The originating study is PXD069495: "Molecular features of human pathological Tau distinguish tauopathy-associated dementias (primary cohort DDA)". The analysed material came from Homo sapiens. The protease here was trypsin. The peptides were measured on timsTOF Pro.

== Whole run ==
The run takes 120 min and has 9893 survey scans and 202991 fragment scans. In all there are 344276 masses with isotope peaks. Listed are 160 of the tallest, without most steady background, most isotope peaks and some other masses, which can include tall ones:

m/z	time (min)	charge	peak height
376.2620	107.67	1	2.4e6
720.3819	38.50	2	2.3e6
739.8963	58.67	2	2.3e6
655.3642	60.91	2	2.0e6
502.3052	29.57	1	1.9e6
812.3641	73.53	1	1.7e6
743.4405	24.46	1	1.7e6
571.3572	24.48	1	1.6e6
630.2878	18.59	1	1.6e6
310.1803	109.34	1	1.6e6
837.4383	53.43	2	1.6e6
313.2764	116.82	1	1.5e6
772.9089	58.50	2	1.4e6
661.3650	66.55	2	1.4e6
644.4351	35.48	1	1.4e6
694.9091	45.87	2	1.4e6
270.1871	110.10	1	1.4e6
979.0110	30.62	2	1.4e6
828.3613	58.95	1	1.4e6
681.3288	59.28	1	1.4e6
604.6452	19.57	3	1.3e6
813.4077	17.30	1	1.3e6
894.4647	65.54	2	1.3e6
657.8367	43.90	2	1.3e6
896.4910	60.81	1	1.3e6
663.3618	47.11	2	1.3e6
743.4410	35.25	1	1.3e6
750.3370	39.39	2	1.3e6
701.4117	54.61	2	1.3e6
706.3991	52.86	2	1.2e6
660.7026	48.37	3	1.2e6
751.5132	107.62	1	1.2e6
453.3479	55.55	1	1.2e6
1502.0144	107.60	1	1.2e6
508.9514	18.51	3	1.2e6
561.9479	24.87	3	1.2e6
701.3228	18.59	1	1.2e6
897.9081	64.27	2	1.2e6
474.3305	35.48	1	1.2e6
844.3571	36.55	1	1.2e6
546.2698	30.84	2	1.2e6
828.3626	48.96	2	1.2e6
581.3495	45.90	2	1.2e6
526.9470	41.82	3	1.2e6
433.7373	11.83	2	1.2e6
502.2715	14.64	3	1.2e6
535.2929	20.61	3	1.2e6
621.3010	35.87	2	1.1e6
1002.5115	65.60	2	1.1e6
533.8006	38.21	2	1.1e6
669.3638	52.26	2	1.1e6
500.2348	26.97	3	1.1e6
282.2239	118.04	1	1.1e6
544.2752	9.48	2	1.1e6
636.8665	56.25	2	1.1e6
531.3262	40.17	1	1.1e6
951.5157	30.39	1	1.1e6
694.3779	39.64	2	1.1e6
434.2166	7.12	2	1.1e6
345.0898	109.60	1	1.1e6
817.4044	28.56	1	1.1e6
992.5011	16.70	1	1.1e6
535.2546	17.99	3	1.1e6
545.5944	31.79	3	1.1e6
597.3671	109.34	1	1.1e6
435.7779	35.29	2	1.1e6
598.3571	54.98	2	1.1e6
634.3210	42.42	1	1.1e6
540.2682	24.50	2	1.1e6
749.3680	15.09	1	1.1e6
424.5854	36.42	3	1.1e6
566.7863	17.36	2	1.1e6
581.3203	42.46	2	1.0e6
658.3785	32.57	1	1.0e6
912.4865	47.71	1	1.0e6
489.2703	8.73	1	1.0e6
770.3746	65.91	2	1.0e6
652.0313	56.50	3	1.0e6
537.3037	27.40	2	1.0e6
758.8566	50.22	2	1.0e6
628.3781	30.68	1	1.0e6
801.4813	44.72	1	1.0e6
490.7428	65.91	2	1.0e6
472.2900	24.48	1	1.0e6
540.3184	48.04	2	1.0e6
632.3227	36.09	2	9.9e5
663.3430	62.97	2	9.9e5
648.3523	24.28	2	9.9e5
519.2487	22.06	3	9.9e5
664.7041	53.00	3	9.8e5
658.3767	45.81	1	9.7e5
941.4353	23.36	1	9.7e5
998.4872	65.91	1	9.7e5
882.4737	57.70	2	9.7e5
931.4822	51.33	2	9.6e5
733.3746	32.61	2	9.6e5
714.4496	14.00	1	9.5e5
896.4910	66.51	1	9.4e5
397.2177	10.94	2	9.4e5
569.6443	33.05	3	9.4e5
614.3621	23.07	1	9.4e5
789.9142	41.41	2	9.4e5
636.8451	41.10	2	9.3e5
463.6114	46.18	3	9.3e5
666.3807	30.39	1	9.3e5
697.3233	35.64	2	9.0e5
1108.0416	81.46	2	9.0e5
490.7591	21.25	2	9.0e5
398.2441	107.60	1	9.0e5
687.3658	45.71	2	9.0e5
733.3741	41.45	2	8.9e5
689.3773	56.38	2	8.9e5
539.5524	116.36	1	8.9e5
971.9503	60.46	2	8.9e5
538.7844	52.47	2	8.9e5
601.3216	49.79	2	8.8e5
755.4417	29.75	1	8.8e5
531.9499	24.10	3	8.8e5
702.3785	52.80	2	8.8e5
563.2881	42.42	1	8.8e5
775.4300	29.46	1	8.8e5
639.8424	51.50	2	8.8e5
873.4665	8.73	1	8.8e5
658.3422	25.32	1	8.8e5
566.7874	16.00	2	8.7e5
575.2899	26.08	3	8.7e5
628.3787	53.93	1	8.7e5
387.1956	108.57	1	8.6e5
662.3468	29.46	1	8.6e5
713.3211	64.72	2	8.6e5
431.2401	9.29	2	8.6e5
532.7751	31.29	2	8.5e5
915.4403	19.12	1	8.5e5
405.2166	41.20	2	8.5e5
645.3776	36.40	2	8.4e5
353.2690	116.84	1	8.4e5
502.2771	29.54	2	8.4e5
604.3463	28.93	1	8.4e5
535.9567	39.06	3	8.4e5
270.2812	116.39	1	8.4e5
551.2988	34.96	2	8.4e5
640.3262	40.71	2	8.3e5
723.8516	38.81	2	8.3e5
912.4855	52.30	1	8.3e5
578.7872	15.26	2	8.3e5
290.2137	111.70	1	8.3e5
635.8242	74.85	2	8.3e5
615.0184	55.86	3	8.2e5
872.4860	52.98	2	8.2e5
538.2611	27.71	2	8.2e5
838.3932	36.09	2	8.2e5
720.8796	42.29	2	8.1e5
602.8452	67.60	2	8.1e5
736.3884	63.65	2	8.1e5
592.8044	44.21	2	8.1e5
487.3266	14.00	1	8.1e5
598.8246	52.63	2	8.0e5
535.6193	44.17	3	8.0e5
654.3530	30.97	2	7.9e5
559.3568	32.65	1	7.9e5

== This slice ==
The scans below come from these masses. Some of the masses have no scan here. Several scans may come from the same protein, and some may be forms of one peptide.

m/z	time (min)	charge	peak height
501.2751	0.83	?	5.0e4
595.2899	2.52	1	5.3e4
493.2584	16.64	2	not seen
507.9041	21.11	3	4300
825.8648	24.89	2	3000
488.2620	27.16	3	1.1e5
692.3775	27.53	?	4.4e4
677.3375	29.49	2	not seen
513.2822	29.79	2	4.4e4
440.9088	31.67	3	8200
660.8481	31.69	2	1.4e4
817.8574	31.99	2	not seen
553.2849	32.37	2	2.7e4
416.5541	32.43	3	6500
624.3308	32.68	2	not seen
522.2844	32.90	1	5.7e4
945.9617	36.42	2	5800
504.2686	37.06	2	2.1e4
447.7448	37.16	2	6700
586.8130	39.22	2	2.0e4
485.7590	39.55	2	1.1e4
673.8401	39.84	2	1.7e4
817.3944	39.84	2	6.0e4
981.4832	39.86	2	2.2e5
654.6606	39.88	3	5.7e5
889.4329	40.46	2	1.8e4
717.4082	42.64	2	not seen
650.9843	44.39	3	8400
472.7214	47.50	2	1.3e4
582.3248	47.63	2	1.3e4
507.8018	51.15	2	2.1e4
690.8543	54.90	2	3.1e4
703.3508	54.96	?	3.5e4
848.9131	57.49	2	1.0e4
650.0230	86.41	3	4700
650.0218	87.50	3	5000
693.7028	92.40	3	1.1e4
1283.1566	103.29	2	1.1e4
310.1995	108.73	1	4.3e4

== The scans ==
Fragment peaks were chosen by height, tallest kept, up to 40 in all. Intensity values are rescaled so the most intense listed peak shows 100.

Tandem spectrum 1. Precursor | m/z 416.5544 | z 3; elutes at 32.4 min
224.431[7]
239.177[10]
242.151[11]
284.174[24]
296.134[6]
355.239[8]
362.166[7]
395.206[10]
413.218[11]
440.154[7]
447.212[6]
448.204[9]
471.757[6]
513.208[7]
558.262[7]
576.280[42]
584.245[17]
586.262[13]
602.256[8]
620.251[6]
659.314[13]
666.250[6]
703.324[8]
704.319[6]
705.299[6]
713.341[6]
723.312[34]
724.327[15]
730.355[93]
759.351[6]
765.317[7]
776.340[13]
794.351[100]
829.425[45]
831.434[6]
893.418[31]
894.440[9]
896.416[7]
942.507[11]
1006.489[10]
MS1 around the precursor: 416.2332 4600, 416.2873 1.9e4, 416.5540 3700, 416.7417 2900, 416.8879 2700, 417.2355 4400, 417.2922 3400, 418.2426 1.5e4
Marked peaks:
- b3, 242.151
- y2, 284.174
- b4, 355.239
- y5++, 362.166
- y3-H2O, 395.206
- y3, 413.218
- y7++, 447.212
- y4-H2O, 558.262
- y4, 576.280
- y5-CH4SO, 659.314
- y5-H2O, 705.299
- y5, 723.312
- y6-CH4SO, 730.355
- y6-H2O, 776.340
- y6, 794.351
- y7-CH4SO, 829.425
- y7, 893.418
- y8-CH4SO, 942.507
- y8, 1006.489
Putative peptide: LGALVAM(+15.99)YEHK (confidence 99%)
From: Glucose-6-phosphate isomerase (GPI, P06744)

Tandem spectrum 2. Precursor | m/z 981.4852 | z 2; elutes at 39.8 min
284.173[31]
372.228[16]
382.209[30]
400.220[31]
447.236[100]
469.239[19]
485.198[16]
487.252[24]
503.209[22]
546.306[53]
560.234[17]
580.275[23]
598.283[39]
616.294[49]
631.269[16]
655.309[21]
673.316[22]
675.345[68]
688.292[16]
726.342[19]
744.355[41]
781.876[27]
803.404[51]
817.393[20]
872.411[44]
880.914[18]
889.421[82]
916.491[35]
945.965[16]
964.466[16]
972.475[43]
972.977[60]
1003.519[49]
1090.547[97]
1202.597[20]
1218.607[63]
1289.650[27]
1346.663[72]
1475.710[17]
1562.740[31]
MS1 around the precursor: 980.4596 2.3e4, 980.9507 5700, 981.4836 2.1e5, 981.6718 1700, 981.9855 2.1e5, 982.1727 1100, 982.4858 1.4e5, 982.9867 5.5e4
Marked peaks:
- y2, 284.173
- b5-H2O, 382.209
- b5, 400.220
- y3, 447.236
- b6-H2O, 469.239
- b6, 487.252
- y4, 546.306
- b7-H2O, 598.283
- b7, 616.294
- b8-H2O, 655.309
- b8, 673.316
- y5, 675.345
- b9-H2O, 726.342
- b9, 744.355
- y14++, 781.876
- y6, 803.404
- y15++, 817.393
- b10, 872.411
- y17-NH3++, 880.914
- y17++, 889.421
- y7, 916.491
- y18++, 945.965
- precursor-H2O++, 972.475
- precursor-NH3++, 972.977
- y8, 1003.519
- y9, 1090.547
- y10, 1218.607
- y11, 1289.650
- y12, 1346.663
- y13, 1475.710
- y14, 1562.740
Putative peptide: AIGSASEGAQSSLQEVYHK (confidence 99%)
From: Proteasome subunit alpha type-5 (PSMA5, P28066)

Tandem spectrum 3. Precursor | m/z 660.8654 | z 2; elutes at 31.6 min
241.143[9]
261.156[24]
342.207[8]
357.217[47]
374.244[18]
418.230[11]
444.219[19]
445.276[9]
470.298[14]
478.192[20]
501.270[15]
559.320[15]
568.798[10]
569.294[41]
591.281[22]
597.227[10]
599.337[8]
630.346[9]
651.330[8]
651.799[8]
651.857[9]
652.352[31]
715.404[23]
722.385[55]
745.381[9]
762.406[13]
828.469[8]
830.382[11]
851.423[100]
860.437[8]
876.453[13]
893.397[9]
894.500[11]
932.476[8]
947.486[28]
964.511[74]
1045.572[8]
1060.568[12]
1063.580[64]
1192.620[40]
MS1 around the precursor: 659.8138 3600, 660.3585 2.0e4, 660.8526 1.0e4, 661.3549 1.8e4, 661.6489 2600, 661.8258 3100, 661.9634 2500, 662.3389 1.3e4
Marked peaks:
- y3, 261.156
- b3, 357.217
- y4, 374.244
- y5, 445.276
- b4, 470.298
- internal EYNA, 478.192
- y6, 559.320
- b5, 599.337
- precursor-H2O++, 651.857
- precursor-NH3++, 652.352
- y7, 722.385
- b6-NH3, 745.381
- b6, 762.406
- y8, 851.423
- b7, 876.453
- b8, 947.486
- y9, 964.511
- y10-H2O, 1045.572
- b9, 1060.568
- y10, 1063.580
- y11, 1192.620
Putative peptide: KEVLEYNAIGGK (confidence 99%)
From: Farnesyl pyrophosphate synthase (FDPS, P14324)

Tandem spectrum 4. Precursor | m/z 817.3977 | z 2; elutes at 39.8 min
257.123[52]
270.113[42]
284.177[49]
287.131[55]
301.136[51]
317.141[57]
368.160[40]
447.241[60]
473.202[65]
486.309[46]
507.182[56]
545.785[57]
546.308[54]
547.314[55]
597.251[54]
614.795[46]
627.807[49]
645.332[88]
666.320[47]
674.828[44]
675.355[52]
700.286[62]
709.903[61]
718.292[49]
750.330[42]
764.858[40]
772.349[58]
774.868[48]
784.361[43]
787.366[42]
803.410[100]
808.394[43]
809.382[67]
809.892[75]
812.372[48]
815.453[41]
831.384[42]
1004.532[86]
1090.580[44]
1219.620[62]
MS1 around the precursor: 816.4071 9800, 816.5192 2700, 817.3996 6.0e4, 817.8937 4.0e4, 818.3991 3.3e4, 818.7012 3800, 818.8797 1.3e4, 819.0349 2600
Relative to scan 2, the neutral mass is about 328.17 Da lighter. The two peak together, so the shorter may have broken off the longer in the ion source. Recurring here: that scan's y2, y3, y4, y5 and y6.
Marked peaks:
- b3-H2O, 270.113
- y2, 284.177
- y3, 447.241
- y9++, 545.785
- y4, 546.308
- y11++, 645.332
- y5, 675.355
- b8-H2O, 700.286
- b8, 718.292
- y6, 803.410
- precursor-H2O++, 808.394
- b9, 831.384
- y9, 1090.580
Putative peptide: ASEGAQSSLQEVYHK (confidence 99%)
From: Proteasome subunit alpha type-5 (PSMA5, P28066)

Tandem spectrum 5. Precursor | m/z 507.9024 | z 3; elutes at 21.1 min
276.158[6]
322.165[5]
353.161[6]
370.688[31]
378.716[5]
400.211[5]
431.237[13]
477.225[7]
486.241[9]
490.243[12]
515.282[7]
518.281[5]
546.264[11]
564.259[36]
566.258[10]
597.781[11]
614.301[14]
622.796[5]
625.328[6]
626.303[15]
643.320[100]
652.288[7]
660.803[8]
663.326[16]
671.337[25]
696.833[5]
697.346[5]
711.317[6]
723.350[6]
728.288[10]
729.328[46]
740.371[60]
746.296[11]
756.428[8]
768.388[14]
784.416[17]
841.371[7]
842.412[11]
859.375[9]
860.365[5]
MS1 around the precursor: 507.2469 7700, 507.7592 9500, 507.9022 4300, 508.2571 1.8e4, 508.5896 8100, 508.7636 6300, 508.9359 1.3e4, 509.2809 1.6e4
Marked peaks:
- y3, 477.225
- y4, 564.259
- y5, 663.326
- y11++, 696.833
- b6-H2O, 728.288
- b6, 746.296
- b7-H2O, 841.371
- b7, 859.375
Putative peptide: EDDRETLVSQC(+71.04)R (confidence 90%)
From: Anillin (ANLN, Q9NQW6)

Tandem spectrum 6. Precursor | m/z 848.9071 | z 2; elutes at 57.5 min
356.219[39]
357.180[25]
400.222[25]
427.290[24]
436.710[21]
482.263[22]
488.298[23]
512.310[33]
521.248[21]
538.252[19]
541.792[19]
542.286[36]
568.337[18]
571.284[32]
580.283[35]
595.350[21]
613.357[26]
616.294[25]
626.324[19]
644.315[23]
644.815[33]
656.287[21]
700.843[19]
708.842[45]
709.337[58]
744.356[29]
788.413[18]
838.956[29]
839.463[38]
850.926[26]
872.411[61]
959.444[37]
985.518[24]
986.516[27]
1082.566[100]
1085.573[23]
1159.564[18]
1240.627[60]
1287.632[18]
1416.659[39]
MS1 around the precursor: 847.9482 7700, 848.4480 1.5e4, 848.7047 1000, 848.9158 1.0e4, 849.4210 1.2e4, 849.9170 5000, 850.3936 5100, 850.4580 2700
Compared with scan 2, this peptide measures about 265.16 Da lighter. Shared peaks include scan 2's b5, b7, b9 and b10. Moved by the same mass: that scan's y6 to 538.252 (y4 here).
Marked peaks:
- internal QEV, 357.180
- b5, 400.222
- y4, 538.252
- b7, 616.294
- b9, 744.356
- b10, 872.411
- b11, 959.444
- b13, 1159.564
- b14, 1287.632
- b15, 1416.659
Putative peptide: AIGSASEGAQSSLQEVY (confidence 99%)
From: Proteasome subunit alpha type-5 (PSMA5, P28066)

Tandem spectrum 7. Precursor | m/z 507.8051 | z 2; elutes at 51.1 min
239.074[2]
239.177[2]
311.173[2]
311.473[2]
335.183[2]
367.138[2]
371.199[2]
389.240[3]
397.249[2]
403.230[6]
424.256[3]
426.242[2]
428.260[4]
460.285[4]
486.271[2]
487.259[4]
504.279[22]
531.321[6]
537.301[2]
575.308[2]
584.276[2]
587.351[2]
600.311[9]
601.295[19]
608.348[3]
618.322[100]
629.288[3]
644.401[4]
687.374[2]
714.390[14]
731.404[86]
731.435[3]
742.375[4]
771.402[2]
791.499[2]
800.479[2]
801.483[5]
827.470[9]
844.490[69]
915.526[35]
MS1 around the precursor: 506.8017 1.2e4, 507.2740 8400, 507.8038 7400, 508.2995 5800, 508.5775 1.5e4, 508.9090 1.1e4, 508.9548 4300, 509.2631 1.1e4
Marked peaks:
- y3, 403.230
- y4-H2O, 486.271
- y4, 504.279
- y5-H2O, 600.311
- y5-NH3, 601.295
- y5, 618.322
- y6, 731.404
- y7-NH3, 827.470
- y7, 844.490
- y8, 915.526
Putative peptide: VALLNTLDR (confidence 99%)
From: Serine/threonine-protein phosphatase 2A activator (PTPA, Q15257)

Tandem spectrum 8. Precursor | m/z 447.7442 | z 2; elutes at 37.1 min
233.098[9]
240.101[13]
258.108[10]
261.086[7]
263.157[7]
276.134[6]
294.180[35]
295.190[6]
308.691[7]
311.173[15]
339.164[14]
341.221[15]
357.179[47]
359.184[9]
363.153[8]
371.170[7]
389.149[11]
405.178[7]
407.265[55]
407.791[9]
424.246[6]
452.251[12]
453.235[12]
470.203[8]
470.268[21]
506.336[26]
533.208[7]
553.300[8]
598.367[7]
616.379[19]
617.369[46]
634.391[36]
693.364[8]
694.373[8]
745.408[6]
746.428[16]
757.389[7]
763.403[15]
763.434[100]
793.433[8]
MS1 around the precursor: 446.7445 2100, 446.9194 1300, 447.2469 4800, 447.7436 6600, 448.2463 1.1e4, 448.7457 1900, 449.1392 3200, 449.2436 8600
Marked peaks:
- a2, 233.098
- internal EQ, 258.108
- y2, 294.180
- internal EQV-H2O, 339.164
- internal QVI, 341.221
- internal EQV, 357.179
- b3, 389.149
- y3, 407.265
- b4-H2O, 470.203
- y4, 506.336
- y5-NH3, 617.369
- y5, 634.391
- y6, 763.434
Putative peptide: MEQVIFK (confidence 99%)
From: Actin-related protein 3 (ACTR3, P61158)

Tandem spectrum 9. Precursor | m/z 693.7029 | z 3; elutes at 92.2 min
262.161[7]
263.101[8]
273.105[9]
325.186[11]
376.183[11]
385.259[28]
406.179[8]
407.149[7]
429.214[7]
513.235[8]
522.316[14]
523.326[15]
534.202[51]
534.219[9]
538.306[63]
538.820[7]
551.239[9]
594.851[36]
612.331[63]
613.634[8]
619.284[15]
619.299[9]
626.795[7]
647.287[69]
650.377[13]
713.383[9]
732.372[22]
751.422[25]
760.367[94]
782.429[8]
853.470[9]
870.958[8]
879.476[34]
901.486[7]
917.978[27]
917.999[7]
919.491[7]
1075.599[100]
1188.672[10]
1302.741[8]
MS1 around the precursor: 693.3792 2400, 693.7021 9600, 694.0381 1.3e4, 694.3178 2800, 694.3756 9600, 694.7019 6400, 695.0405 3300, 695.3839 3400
Marked peaks:
- internal DF, 263.101
- internal PVQ, 325.186
- y3, 385.259
- y4, 522.316
- internal PC(+71.04)DF, 534.202
- y9++, 538.306
- y10++, 594.851
- y15+++, 612.331
- internal PC(+71.04)DFL, 647.287
- y5, 650.377
- y6, 751.422
- internal PC(+71.04)DFLI, 760.367
- y13++, 782.429
- y7, 879.476
- y15++, 917.978
- y9, 1075.599
- y10, 1188.672
Putative peptide: MIPC(+71.04)DFLIPVQTQHPIR (confidence 99%)
From: Glucose-6-phosphate isomerase (GPI, P06744)

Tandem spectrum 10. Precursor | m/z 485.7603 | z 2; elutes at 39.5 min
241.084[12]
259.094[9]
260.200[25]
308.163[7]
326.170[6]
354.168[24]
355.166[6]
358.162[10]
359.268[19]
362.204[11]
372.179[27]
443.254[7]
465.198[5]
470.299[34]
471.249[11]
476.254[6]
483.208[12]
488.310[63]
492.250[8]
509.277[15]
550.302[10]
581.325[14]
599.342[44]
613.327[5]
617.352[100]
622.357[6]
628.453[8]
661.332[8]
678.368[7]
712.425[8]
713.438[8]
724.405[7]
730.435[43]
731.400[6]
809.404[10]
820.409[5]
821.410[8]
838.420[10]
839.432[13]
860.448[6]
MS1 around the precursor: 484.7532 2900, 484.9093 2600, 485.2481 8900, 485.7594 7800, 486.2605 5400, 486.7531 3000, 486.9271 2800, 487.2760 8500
Marked peaks:
- b2, 241.084
- internal EE, 259.094
- y2, 260.200
- a3, 326.170
- b3, 354.168
- internal EEV, 358.162
- y3, 359.268
- internal ELE, 372.179
- b4-H2O, 465.198
- y4-H2O, 470.299
- internal LEEV, 471.249
- b4, 483.208
- y4, 488.310
- y5-H2O, 599.342
- y5, 617.352
- y6-H2O, 712.425
- y6, 730.435
Putative peptide: (-18.01)-EELEEVIK (confidence 70%) / other (confidence 30%)
From: Proteasome subunit alpha type-5 (PSMA5, P28066), if the peptide is right

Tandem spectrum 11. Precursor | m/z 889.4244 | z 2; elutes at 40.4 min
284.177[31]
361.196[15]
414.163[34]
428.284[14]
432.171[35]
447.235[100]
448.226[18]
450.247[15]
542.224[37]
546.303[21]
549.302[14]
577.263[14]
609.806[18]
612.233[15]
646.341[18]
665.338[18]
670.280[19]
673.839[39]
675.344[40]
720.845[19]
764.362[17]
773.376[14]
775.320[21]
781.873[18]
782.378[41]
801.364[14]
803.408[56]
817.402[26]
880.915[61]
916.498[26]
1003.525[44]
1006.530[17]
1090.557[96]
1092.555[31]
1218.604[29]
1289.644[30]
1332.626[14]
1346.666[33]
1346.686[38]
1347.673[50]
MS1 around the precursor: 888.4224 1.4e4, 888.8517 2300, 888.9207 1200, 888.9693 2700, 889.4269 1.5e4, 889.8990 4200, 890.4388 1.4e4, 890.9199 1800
Relative to scan 4, the neutral mass is about 144.05 Da heavier. Shared peaks include scan 4's y2, y3, y4, y5, y6 and y9.
Marked peaks:
- y2, 284.177
- b5-H2O, 414.163
- b5, 432.171
- y3, 447.235
- b7-H2O, 542.224
- y4, 546.303
- y10++, 609.806
- y12-NH3++, 665.338
- b8-H2O, 670.280
- y12++, 673.839
- y5, 675.344
- y14-NH3++, 773.376
- b9, 775.320
- y14++, 781.873
- y6, 803.408
- y15++, 817.402
- precursor-NH3++, 880.915
- y7, 916.498
- y8, 1003.525
- y9, 1090.557
- y10, 1218.604
- y11, 1289.644
- y12, 1346.666
- y12 isotope, 1347.673
Putative peptide: GSASEGAQSSLQEVYHK (confidence 99%)
From: Proteasome subunit alpha type-5 (PSMA5, P28066)

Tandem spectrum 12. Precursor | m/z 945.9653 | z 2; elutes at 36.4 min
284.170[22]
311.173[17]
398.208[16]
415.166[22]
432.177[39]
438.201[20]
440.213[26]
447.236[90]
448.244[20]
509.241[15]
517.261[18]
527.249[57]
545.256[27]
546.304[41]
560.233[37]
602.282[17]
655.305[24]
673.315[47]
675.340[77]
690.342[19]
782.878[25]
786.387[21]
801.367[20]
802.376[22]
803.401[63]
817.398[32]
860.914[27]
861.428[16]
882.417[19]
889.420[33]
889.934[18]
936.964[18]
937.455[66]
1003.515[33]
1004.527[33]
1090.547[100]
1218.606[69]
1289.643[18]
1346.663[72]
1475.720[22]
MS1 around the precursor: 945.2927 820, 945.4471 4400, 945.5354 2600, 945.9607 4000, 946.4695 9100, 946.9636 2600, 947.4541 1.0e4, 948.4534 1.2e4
Against scan 2, the neutral mass is about 71.04 Da lighter. Shared peaks include that scan's y8, y9, y10, y11, y12, y13, y15++ and y17++. Moved by the same mass: scan 2's b7 to 545.256 (b6 here), b8 to 602.282 (b7 here), b9 to 673.315 (b8 here), b10 to 801.367 (b9 here).
Marked peaks:
- y2, 284.170
- b4-H2O, 311.173
- b5-H2O, 398.208
- y3, 447.236
- a6, 517.261
- b6-H2O, 527.249
- b6, 545.256
- y4, 546.304
- b7, 602.282
- b8-H2O, 655.305
- b8, 673.315
- y5, 675.340
- y6-NH3, 786.387
- b9, 801.367
- y6, 803.401
- y15++, 817.398
- y16++, 860.914
- y17++, 889.420
- precursor-H2O++, 936.964
- precursor-NH3++, 937.455
- y8, 1003.515
- y8 isotope, 1004.527
- y9, 1090.547
- y10, 1218.606
- y11, 1289.643
- y12, 1346.663
- y13, 1475.720
Putative peptide: IGSASEGAQSSLQEVYHK (confidence 99%)
From: Proteasome subunit alpha type-5 (PSMA5, P28066)

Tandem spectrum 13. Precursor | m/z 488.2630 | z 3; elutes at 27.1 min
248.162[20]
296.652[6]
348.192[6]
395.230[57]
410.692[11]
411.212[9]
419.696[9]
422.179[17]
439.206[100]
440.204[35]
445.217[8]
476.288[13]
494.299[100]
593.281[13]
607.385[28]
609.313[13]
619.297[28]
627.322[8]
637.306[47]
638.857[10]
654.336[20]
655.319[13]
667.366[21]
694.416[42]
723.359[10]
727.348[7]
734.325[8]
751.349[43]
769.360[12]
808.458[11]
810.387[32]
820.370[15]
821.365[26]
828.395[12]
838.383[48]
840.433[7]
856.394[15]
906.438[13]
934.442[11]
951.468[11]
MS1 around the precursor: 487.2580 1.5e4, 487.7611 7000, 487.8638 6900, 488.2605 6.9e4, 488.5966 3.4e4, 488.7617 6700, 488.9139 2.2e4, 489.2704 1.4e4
Marked peaks:
- y2, 248.162
- internal VFT, 348.192
- y3, 395.230
- b8-H2O++, 419.696
- b4-H2O, 439.206
- y4-H2O, 476.288
- y4, 494.299
- y5, 607.385
- a6, 627.322
- b6-H2O, 637.306
- y11++, 638.857
- b6, 655.319
- y12++, 667.366
- y6, 694.416
- b7-H2O, 751.349
- b7, 769.360
- y7, 808.458
- a8, 828.395
- b8-H2O, 838.383
- b8, 856.394
- b9-H2O, 951.468
Putative peptide: EGNRPTNSIVFTK (confidence 99%)
From: Glucose-6-phosphate isomerase (GPI, P06744)

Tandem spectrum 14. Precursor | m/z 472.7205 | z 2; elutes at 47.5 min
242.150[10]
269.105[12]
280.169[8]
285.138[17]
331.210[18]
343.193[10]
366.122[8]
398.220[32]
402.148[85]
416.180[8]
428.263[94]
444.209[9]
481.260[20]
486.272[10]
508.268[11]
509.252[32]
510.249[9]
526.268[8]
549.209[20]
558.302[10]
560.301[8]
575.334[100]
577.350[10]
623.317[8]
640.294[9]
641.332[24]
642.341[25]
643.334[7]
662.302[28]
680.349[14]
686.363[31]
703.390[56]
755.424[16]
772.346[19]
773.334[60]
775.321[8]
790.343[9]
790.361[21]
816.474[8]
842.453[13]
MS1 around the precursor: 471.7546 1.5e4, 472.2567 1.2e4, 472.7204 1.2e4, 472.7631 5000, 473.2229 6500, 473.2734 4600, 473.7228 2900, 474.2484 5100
Marked peaks:
- internal LFH, 398.220
- y3, 402.148
- internal FHM, 416.180
- y7++, 444.209
- internal PQLF, 486.272
- b5-NH3, 526.268
- y4, 549.209
- y5, 662.302
- b6, 680.349
- y6-H2O, 772.346
- y6-NH3, 773.334
- y6, 790.361
Putative peptide: GPQLFHMD (confidence 99%)
From: Proteasome subunit alpha type-5 (PSMA5, P28066)

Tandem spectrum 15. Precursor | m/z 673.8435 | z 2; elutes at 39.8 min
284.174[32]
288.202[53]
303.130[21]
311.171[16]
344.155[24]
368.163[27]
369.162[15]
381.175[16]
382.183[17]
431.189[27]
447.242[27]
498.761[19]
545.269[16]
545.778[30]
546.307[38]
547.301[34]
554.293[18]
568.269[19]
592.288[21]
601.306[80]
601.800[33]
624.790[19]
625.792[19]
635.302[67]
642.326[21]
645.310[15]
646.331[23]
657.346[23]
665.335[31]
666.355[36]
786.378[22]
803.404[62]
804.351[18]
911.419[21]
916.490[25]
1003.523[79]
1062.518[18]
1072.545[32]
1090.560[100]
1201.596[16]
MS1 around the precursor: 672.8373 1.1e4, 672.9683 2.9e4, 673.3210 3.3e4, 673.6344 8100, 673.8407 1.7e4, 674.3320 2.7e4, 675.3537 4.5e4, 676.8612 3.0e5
Relative to scan 4, this peptide measures about 287.11 Da lighter. The two peak together, so the shorter may have broken off the longer in the ion source. Recurring here: that scan's y2, y3, y4, y6, y9 and y9++. Moved by the same mass: that scan's b8 to 431.189 (b5 here).
Marked peaks:
- y2, 284.174
- internal QSS, 303.130
- b4, 344.155
- b5, 431.189
- y3, 447.242
- y9++, 545.778
- y4, 546.307
- y10-NH3++, 601.306
- y5-H2O, 657.346
- precursor-NH3++, 665.335
- y6-NH3, 786.378
- y6, 803.404
- y7, 916.490
- y8, 1003.523
- y9-H2O, 1072.545
- y9, 1090.560
- y10-NH3, 1201.596
Putative peptide: GAQSSLQEVYHK (confidence 99%)
From: Proteasome subunit alpha type-5 (PSMA5, P28066)

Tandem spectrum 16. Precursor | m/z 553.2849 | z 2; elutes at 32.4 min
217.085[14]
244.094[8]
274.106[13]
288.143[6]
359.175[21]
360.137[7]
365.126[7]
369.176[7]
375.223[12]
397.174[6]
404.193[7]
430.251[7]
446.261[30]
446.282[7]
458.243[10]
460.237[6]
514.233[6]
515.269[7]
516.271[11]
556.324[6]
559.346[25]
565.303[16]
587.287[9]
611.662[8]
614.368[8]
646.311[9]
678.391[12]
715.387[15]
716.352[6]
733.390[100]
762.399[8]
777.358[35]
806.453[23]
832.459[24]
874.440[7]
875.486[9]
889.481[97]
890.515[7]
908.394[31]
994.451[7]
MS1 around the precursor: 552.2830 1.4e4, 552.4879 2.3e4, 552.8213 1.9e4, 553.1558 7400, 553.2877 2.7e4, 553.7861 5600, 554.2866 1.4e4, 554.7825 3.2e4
Marked peaks:
- b2, 217.085
- b3, 274.106
- internal C(+71.04)LA, 359.175
- y3, 375.223
- y4, 446.261
- internal VC(+71.04)LA, 458.243
- y5, 559.346
- y6-H2O, 715.387
- y6, 733.390
- y7, 832.459
- y8, 889.481
Putative peptide: SEGVC(+71.04)LAVEK (confidence 99%)
From: Proteasome subunit alpha type-5 (PSMA5, P28066)

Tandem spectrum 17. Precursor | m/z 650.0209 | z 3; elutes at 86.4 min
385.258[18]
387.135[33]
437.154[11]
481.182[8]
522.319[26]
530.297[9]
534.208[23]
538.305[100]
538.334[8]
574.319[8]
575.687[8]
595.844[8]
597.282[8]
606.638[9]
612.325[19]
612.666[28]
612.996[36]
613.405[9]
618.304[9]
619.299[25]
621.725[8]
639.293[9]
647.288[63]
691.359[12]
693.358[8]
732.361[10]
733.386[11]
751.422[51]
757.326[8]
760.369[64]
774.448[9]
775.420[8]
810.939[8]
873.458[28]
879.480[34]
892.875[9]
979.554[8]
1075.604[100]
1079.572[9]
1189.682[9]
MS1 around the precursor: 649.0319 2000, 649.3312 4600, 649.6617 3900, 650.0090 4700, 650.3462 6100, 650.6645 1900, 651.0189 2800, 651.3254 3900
Compared with scan 9, the neutral mass is about 131.05 Da lighter. Shared peaks include that scan's y3, y4, y6, y7, y9, y9++ and y15+++.
Marked peaks:
- y3, 385.258
- internal PC(+71.04)D, 387.135
- y4, 522.319
- y9++, 538.305
- y15+++, 612.325
- y15+++ isotope, 612.666
- y15+++ 2nd isotope, 612.996
- b5, 647.288
- internal PVQTQH, 691.359
- y6, 751.422
- b6, 760.369
- b7, 873.458
- y7, 879.480
- y9, 1075.604
Putative peptide: IPC(+71.04)DFLIPVQTQHPIR (confidence 90%)
From: Glucose-6-phosphate isomerase (GPI, P06744)

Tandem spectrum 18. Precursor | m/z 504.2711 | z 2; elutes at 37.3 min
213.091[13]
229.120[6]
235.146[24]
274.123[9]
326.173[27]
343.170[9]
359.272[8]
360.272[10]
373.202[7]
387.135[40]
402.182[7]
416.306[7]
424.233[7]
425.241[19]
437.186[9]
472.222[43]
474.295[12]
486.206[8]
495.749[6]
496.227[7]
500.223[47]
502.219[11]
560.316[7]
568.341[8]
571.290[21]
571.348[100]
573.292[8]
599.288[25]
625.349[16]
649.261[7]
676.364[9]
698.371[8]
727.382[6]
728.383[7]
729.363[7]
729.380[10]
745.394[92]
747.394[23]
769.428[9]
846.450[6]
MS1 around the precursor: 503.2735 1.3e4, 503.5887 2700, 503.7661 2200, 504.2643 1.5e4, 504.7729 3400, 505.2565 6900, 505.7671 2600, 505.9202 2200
Marked peaks:
- a2, 235.146
- internal PDL, 326.173
- y3, 359.272
- y6++, 373.202
- internal C(+71.04)PD, 387.135
- internal PDLV, 425.241
- b3, 437.186
- y4, 474.295
- internal VC(+71.04)PD, 486.206
- precursor-NH3++, 495.749
- internal C(+71.04)PDL, 500.223
- y5, 571.348
- b5, 649.261
- y6-H2O, 727.382
- y6, 745.394
Putative peptide: YVC(+71.04)PDLVK (confidence 95%)
From: Actin-related protein 3 (ACTR3, P61158)

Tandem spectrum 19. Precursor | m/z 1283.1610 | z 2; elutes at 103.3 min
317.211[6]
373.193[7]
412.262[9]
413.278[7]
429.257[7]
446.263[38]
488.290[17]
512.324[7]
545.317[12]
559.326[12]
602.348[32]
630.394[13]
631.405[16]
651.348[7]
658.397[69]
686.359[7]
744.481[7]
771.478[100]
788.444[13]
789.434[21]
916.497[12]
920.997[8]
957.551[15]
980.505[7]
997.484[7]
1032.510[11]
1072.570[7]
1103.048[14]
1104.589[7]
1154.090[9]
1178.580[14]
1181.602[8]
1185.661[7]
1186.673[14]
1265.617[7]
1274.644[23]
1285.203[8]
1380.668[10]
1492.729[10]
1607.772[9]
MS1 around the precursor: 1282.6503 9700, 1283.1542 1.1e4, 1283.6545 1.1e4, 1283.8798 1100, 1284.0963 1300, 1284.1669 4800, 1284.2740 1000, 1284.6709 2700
Marked peaks:
- y4, 446.263
- b4, 488.290
- b5, 545.317
- y6, 602.348
- a6, 630.394
- b6, 658.397
- b7, 771.478
- y7, 788.444
- y8, 916.497
- b8, 957.551
- b9, 1072.570
- y19++, 1103.048
- y10, 1178.580
- b10, 1185.661
- b10 isotope, 1186.673
- y11, 1265.617
- y13, 1492.729
- y14, 1607.772
Putative peptide: IFVQGIIWDINSFDQWGVELGK isolated at M+1 (confidence 85%) / other (confidence 15%)
From: Glucose-6-phosphate isomerase (GPI, P06744)

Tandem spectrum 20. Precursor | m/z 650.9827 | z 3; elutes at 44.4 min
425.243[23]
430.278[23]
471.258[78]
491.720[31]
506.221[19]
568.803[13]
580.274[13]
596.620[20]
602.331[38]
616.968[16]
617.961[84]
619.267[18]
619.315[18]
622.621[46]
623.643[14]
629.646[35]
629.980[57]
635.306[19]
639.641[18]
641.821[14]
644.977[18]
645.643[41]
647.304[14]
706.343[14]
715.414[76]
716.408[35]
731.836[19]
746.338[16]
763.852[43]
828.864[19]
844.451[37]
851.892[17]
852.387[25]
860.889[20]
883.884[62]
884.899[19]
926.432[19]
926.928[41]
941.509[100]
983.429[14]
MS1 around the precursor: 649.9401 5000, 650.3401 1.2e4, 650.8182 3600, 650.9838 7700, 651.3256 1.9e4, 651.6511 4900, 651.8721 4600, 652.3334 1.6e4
Marked peaks:
- b4, 425.243
- y4, 430.278
- y9++, 471.258
- y6, 602.331
- y17+++, 617.961
- precursor-CH4SO+++, 629.646
- precursor-CH4SO+++ isotope, 629.980
- y12++, 641.821
- precursor-H2O+++, 644.977
- y13++, 706.343
- y7, 715.414
- y14++, 763.852
- y8, 844.451
- y16-H2O++, 860.889
- y17++, 926.432
- y17++ isotope, 926.928
- y9, 941.509
Putative peptide: VLT(-18.01)EDEM(+15.99)GHPEIGDAIAR (confidence 55%) / VLTE(-18.01)DEM(+15.99)GHPEIGDAIAR (confidence 25%) / other (confidence 20%)
Too few site-determining ions to place the modification firmly.
From: Farnesyl pyrophosphate synthase (FDPS, P14324)

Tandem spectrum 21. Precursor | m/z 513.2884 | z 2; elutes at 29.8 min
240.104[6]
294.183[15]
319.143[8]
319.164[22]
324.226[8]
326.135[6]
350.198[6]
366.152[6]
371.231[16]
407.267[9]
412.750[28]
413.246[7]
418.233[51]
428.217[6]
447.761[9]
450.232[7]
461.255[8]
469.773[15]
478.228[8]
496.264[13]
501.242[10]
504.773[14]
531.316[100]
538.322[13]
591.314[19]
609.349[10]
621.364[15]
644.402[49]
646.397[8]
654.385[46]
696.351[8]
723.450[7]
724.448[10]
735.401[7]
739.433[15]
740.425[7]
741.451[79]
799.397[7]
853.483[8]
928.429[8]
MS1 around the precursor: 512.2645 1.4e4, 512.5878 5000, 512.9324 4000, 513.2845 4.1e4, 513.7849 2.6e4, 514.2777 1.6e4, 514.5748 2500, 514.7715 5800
Marked peaks:
- internal T(-18.01)PI, 294.183
- y3, 319.164
- y7++, 371.231
- internal T(-18.01)PIL, 407.267
- y8++, 412.750
- y4, 418.233
- y9-NH3++, 461.255
- y9++, 469.773
- b5-NH3, 478.228
- precursor-NH3++, 504.773
- y5, 531.316
- b6-NH3, 591.314
- y6, 644.402
- y7-H2O, 723.450
- y7, 741.451
Putative peptide: SNT(-18.01)PILVDGK (confidence 90%)
From: Glucose-6-phosphate isomerase (GPI, P06744)

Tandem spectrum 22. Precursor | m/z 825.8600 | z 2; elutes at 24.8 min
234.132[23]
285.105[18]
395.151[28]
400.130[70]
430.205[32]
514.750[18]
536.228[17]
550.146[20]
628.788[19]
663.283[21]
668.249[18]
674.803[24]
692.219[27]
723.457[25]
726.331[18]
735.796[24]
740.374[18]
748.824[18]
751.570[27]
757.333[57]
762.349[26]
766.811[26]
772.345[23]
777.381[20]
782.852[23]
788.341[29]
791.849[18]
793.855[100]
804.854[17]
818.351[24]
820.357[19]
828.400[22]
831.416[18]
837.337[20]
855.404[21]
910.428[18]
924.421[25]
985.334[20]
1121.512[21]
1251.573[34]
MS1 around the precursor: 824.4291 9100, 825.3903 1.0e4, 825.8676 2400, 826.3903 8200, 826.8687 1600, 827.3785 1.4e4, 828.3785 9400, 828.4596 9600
Marked peaks:
- b2, 285.105
- b3, 400.130
- y5, 663.283
- y12-H2O++, 674.803
- y13-NH3++, 748.824
- y13++, 757.333
- y6, 762.349
- precursor-CH4SO++, 793.855
- b9-CH4SO, 924.421
- y11, 1251.573
Putative peptide: HM(+15.99)DPSGTFVQC(+71.04)DAR (confidence 50%) / other (confidence 50%)
From: Proteasome subunit alpha type-5 (PSMA5, P28066), if the peptide is right

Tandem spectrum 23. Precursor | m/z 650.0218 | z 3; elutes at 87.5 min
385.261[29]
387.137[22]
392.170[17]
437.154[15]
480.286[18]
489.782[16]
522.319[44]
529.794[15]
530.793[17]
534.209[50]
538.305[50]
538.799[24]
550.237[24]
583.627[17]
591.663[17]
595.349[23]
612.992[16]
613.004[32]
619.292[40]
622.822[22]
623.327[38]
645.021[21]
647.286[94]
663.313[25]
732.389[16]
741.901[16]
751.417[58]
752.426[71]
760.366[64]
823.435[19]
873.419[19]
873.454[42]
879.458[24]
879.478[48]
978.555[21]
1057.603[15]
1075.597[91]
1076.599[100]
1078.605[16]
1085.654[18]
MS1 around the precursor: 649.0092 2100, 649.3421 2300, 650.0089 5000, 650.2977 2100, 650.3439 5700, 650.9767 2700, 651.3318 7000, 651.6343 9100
Same precursor as scan 17. Recurring here: scan 17's b6, b7, y3, y4, y6, y7, y9 and y9++.
Marked peaks:
- y3, 385.261
- y8++, 489.782
- y4, 522.319
- y9-NH3++, 529.794
- y9++, 538.305
- internal C(+71.04)DFL, 550.237
- a5, 619.292
- b5, 647.286
- y6, 751.417
- b6, 760.366
- b7, 873.454
- y7, 879.478
- y8, 978.555
- y9-H2O, 1057.603
- y9, 1075.597
- y9 isotope, 1076.599
Putative peptide: IPC(+71.04)DFLIPVQTQHPIR (confidence 99%)
From: Glucose-6-phosphate isomerase (GPI, P06744)

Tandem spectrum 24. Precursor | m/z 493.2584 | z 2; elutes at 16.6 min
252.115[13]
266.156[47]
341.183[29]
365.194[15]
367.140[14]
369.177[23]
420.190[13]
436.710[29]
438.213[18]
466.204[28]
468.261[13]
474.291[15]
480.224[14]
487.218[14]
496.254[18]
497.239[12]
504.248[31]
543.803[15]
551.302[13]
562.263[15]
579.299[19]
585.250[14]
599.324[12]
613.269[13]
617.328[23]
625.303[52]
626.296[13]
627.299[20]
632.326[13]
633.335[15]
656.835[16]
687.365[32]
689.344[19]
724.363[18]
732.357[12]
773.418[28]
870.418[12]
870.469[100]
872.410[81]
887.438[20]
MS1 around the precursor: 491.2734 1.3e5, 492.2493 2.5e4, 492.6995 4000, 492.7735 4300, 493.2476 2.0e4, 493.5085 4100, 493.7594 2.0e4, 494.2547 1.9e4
Marked peaks:
- a4, 341.183
- b4, 369.177
- y8++, 436.710
- y4-NH3, 487.218
- y4, 504.248
- y5-H2O, 599.324
- y5, 617.328
- y6, 732.357
- y8, 872.410
Putative peptide: IGT(-18.01)DIQDNK (confidence 85%) / other (confidence 15%)
From: Farnesyl pyrophosphate synthase (FDPS, P14324)

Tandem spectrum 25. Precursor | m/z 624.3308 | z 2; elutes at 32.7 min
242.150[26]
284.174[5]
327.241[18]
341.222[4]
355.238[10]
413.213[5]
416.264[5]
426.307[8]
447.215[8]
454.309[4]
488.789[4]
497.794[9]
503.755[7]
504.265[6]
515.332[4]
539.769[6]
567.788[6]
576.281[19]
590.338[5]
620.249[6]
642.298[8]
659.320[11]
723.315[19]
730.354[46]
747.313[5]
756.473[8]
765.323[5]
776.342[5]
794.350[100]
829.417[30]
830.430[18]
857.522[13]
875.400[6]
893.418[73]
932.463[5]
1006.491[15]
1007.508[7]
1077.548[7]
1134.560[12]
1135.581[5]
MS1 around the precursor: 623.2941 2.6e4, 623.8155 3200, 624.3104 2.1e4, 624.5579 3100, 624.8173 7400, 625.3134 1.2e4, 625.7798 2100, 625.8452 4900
The same neutral mass as scan 1, at another charge and at about the same time. Shared peaks include that scan's y2, y3, y4, y5, y6, y7, y7++ and y8.
Marked peaks:
- b3, 242.150
- y2, 284.174
- a4, 327.241
- internal GALV, 341.222
- b4, 355.238
- y3, 413.213
- a5, 426.307
- y7++, 447.215
- b5, 454.309
- y8++, 503.755
- y10++, 567.788
- y4, 576.281
- y5-CH4SO, 659.320
- y5, 723.315
- y6-CH4SO, 730.354
- y6-H2O, 776.342
- y6, 794.350
- y7-H2O, 875.400
- y7, 893.418
- y8, 1006.491
- y9, 1077.548
- y10, 1134.560
Putative peptide: LGALVAM(+15.99)YEHK (confidence 99%)
From: Glucose-6-phosphate isomerase (GPI, P06744)

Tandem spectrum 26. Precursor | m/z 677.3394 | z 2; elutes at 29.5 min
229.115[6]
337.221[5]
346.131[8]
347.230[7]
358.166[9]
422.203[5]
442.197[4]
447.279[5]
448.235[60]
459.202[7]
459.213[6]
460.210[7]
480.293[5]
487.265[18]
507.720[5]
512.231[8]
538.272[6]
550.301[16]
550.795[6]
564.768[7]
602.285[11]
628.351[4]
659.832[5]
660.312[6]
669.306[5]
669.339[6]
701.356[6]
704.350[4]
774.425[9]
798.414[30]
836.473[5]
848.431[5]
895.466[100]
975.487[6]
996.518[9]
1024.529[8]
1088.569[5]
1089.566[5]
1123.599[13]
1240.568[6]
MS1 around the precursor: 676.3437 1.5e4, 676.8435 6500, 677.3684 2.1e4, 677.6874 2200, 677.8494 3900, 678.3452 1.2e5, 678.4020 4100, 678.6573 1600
Marked peaks:
- b2, 229.115
- b3, 358.166
- y8++, 448.235
- b4, 459.213
- y4, 487.265
- y5, 602.285
- y6, 701.356
- y7, 798.414
- y8, 895.466
- y9, 996.518
- y11, 1240.568
Putative peptide: IDETPPVDQPSR (confidence 99%)
From: Serine/threonine-protein phosphatase 2A activator (PTPA, Q15257)

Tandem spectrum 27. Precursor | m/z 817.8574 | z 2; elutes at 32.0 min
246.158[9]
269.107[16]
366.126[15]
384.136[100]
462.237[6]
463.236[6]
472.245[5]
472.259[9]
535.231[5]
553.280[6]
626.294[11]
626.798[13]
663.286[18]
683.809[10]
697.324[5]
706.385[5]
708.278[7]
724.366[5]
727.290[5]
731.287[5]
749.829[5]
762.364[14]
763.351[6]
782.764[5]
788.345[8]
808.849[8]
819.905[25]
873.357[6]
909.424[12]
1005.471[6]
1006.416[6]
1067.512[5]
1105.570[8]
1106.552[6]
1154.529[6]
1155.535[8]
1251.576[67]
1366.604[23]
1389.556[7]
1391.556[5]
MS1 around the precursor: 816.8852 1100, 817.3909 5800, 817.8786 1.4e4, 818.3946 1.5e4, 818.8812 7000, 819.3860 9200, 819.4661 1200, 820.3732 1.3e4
Marked peaks:
- y2, 246.158
- b2, 269.107
- b3-H2O, 366.126
- b3, 384.136
- y4, 535.231
- y11++, 626.294
- y11++ isotope, 626.798
- y5, 663.286
- y12++, 683.809
- b7-H2O, 708.278
- y6, 762.364
- precursor-H2O++, 808.849
- b8, 873.357
- y7, 909.424
- y9, 1067.512
- y10, 1154.529
- y10 isotope, 1155.535
- y11, 1251.576
- y12, 1366.604
- b12, 1389.556
Putative peptide: HMDPSGTFVQC(+71.04)DAR (confidence 99%)
From: Proteasome subunit alpha type-5 (PSMA5, P28066)

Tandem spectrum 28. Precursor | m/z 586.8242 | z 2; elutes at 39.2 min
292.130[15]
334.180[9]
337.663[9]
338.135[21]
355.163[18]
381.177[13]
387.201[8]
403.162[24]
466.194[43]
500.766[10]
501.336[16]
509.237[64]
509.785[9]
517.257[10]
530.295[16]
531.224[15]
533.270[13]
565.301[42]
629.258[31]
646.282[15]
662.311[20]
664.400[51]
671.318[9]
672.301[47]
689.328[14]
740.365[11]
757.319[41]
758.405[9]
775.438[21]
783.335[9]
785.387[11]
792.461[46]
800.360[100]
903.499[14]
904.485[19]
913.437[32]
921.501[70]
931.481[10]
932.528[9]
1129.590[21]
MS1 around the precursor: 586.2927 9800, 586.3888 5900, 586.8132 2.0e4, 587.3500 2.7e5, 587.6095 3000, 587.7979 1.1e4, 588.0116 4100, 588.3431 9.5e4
Marked peaks:
- internal QY, 292.130
- internal PEQ, 355.163
- b4, 381.177
- y4, 501.336
- b5, 509.237
- y8++, 509.785
- internal QYQI, 533.270
- internal PEQYQ, 646.282
- y5, 664.400
- b6, 672.301
- y6-NH3, 775.438
- b7-NH3, 783.335
- y6, 792.461
- b7, 800.360
- y7-H2O, 903.499
- y7-NH3, 904.485
- b8, 913.437
- y7, 921.501
Putative peptide: AT(-18.01)PEQYQILK (confidence 85%) / other (confidence 15%)
From: Farnesyl pyrophosphate synthase (FDPS, P14324)

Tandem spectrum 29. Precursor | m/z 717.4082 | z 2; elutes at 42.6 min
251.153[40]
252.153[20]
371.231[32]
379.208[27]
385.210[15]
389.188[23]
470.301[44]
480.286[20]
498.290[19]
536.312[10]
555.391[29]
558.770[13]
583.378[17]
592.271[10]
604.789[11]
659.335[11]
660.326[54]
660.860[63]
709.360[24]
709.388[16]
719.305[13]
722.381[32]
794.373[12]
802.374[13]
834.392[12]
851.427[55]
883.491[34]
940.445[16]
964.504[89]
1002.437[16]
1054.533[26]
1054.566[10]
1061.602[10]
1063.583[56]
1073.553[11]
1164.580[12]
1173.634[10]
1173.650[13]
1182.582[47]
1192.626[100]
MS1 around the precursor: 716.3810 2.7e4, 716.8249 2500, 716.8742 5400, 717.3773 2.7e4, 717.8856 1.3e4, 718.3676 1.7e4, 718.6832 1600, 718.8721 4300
Against scan 3, this peptide measures about 113.09 Da heavier. The peaks in common include scan 3's y7, y8, y9, y10 and y11. Moved by the same mass: scan 3's b3 to 470.301 (b4 here), b4 to 583.378 (b5 here), b9 to 1173.650 (b10 here).
Marked peaks:
- b3, 371.231
- b4, 470.301
- a5, 555.391
- b5, 583.378
- y12++, 660.860
- y7, 722.381
- y8-NH3, 834.392
- y8, 851.427
- y9, 964.504
- y10, 1063.583
- b10, 1173.650
- y11, 1192.626
Putative peptide: LKEVLEYNAIGGK (confidence 99%)
From: Farnesyl pyrophosphate synthase (FDPS, P14324)

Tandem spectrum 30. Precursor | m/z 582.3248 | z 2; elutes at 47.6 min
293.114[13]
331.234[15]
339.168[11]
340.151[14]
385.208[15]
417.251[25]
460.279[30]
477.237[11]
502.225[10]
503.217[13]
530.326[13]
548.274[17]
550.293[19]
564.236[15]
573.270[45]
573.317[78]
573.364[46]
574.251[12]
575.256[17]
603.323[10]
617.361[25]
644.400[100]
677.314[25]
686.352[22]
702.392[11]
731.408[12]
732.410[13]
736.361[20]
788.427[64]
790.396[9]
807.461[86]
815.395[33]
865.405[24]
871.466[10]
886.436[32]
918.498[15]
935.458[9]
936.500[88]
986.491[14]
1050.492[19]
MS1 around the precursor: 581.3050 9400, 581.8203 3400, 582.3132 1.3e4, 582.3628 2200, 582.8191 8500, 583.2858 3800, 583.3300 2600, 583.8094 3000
Marked peaks:
- internal EY, 293.114
- y3, 331.234
- b3-H2O, 339.168
- b3-NH3, 340.151
- internal AIEA, 385.208
- y4, 460.279
- internal EYAI, 477.237
- b4-H2O, 502.225
- b4-NH3, 503.217
- b5-H2O, 573.270
- precursor-H2O++, 573.317
- y5, 573.364
- b5-NH3, 574.251
- y6, 644.400
- b6-H2O, 686.352
- y7, 807.461
- b7-H2O, 815.395
- b8-H2O, 886.436
- y8-H2O, 918.498
- y8, 936.500
Putative peptide: QVEYAIEAIK (confidence 99%)
From: Proteasome subunit alpha type-5 (PSMA5, P28066)

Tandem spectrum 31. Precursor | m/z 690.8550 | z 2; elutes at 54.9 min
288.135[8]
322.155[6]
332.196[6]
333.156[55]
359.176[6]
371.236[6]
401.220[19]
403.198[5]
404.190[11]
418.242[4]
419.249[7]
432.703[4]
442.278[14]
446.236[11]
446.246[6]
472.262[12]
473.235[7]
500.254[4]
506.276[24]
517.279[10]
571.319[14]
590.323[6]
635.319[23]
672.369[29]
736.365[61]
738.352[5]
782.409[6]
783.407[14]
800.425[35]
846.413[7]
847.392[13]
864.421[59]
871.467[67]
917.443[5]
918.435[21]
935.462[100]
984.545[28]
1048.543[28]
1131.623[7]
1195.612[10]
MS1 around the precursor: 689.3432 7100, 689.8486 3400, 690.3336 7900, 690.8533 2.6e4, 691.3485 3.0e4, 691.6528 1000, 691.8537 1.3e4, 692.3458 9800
Marked peaks:
- y2, 322.155
- internal FLA, 332.196
- b3, 333.156
- a4, 418.242
- y4-CH4SO, 442.278
- b4, 446.236
- b5-NH3, 500.254
- y4, 506.276
- b5, 517.279
- y5-CH4SO, 571.319
- y5, 635.319
- y6-CH4SO, 672.369
- y6, 736.365
- y7-CH4SO, 800.425
- y7-H2O, 846.413
- y7-NH3, 847.392
- y7, 864.421
- y8-CH4SO, 871.467
- y8-H2O, 917.443
- y8-NH3, 918.435
- y8, 935.462
- y9-CH4SO, 984.545
- y9, 1048.543
- y10-CH4SO, 1131.623
- y10, 1195.612
Putative peptide: ANFLAQTEALM(+15.99)R (confidence 99%)
From: Glucose-6-phosphate isomerase (GPI, P06744)

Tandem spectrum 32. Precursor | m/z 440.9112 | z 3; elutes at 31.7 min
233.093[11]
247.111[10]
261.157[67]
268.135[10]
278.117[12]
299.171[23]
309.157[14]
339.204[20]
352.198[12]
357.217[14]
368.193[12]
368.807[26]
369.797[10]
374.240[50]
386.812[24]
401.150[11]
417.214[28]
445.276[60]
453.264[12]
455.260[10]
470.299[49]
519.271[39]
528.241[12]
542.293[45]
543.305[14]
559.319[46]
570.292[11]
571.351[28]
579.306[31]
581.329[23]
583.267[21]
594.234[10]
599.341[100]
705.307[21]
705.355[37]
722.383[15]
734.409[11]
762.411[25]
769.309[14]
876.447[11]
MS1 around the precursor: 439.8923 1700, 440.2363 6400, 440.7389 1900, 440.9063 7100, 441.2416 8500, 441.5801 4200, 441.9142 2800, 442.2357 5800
The same neutral mass as scan 3, at another charge and at about the same time. The peaks in common include that scan's b5, b6, b7, y3, y4, y5, y6 and y7.
Marked peaks:
- y3, 261.157
- internal NAI, 299.171
- b3-H2O, 339.204
- b3, 357.217
- y4, 374.240
- y8-H2O++, 417.214
- y5, 445.276
- b4-NH3, 453.264
- b4, 470.299
- y6-NH3, 542.293
- y6, 559.319
- b11-NH3++, 579.306
- b5-H2O, 581.329
- b5, 599.341
- y7-NH3, 705.355
- y7, 722.383
- a6, 734.409
- b6, 762.411
- b7, 876.447
Putative peptide: KEVLEYNAIGGK (confidence 99%)
From: Farnesyl pyrophosphate synthase (FDPS, P14324)

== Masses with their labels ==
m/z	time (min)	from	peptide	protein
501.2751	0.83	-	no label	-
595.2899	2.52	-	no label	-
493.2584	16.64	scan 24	IGT(-18.01)DIQDNK	FDPS
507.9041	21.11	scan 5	EDDRETLVSQC(+71.04)R	ANLN
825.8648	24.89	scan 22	HM(+15.99)DPSGTFVQC(+71.04)DAR (only a guess)	PSMA5, if the peptide is right
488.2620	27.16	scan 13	EGNRPTNSIVFTK	GPI
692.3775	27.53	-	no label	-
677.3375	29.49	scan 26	IDETPPVDQPSR	PTPA
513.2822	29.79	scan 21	SNT(-18.01)PILVDGK	GPI
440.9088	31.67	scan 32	KEVLEYNAIGGK	FDPS
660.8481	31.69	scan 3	KEVLEYNAIGGK	FDPS
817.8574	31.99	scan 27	HMDPSGTFVQC(+71.04)DAR	PSMA5
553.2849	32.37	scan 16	SEGVC(+71.04)LAVEK	PSMA5
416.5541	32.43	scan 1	LGALVAM(+15.99)YEHK	GPI
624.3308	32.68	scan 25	LGALVAM(+15.99)YEHK	GPI
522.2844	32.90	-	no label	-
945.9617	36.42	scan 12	IGSASEGAQSSLQEVYHK	PSMA5
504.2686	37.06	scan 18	YVC(+71.04)PDLVK	ACTR3
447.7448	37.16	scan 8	MEQVIFK	ACTR3
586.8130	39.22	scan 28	AT(-18.01)PEQYQILK	FDPS
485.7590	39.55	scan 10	(-18.01)-EELEEVIK (uncertain)	PSMA5, if the peptide is right
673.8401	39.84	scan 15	GAQSSLQEVYHK	PSMA5
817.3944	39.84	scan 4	ASEGAQSSLQEVYHK	PSMA5
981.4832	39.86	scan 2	AIGSASEGAQSSLQEVYHK	PSMA5
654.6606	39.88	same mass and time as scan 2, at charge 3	AIGSASEGAQSSLQEVYHK	PSMA5
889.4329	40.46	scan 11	GSASEGAQSSLQEVYHK	PSMA5
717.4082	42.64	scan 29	LKEVLEYNAIGGK	FDPS
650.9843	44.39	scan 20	VLT(-18.01)EDEM(+15.99)GHPEIGDAIAR (site uncertain)	FDPS
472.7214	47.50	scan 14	GPQLFHMD	PSMA5
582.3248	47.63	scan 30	QVEYAIEAIK	PSMA5
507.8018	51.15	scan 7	VALLNTLDR	PTPA
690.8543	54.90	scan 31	ANFLAQTEALM(+15.99)R	GPI
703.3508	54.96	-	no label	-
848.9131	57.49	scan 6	AIGSASEGAQSSLQEVY	PSMA5
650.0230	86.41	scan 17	IPC(+71.04)DFLIPVQTQHPIR	GPI
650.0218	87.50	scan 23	IPC(+71.04)DFLIPVQTQHPIR	GPI
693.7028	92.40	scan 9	MIPC(+71.04)DFLIPVQTQHPIR	GPI
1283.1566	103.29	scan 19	IFVQGIIWDINSFDQWGVELGK isolated at M+1	GPI
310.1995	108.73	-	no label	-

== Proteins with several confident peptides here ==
- Scans 1, 9, 13, 17, 19, 21, 23, 25 and 31: 7 peptides of Glucose-6-phosphate isomerase (GPI, P06744). These scans cover residues 107-116, 401-417, 427-438, 469-481 and 487-519 of its 558 residues.
- Scans 2, 4, 6, 11, 12, 14, 15, 16, 27 and 30: 10 peptides of Proteasome subunit alpha type-5 (PSMA5, P28066). These scans cover residues 23-32, 43-52 and 150-187 of its 241 residues. Scans 10 and 22 may belong here too.
- Scans 3, 20, 24, 28, 29 and 32: 5 peptides of Farnesyl pyrophosphate synthase (FDPS, P14324). These scans cover residues 93-123, 324-332 and 344-353 of its 419 residues.
- Scans 7 and 26: 2 peptides of Serine/threonine-protein phosphatase 2A activator (PTPA, Q15257). These scans cover residues 113-121 and 123-134 of its 358 residues.
- Scans 8 and 18: 2 peptides of Actin-related protein 3 (ACTR3, P61158). These scans cover residues 93-99 and 233-240 of its 418 residues.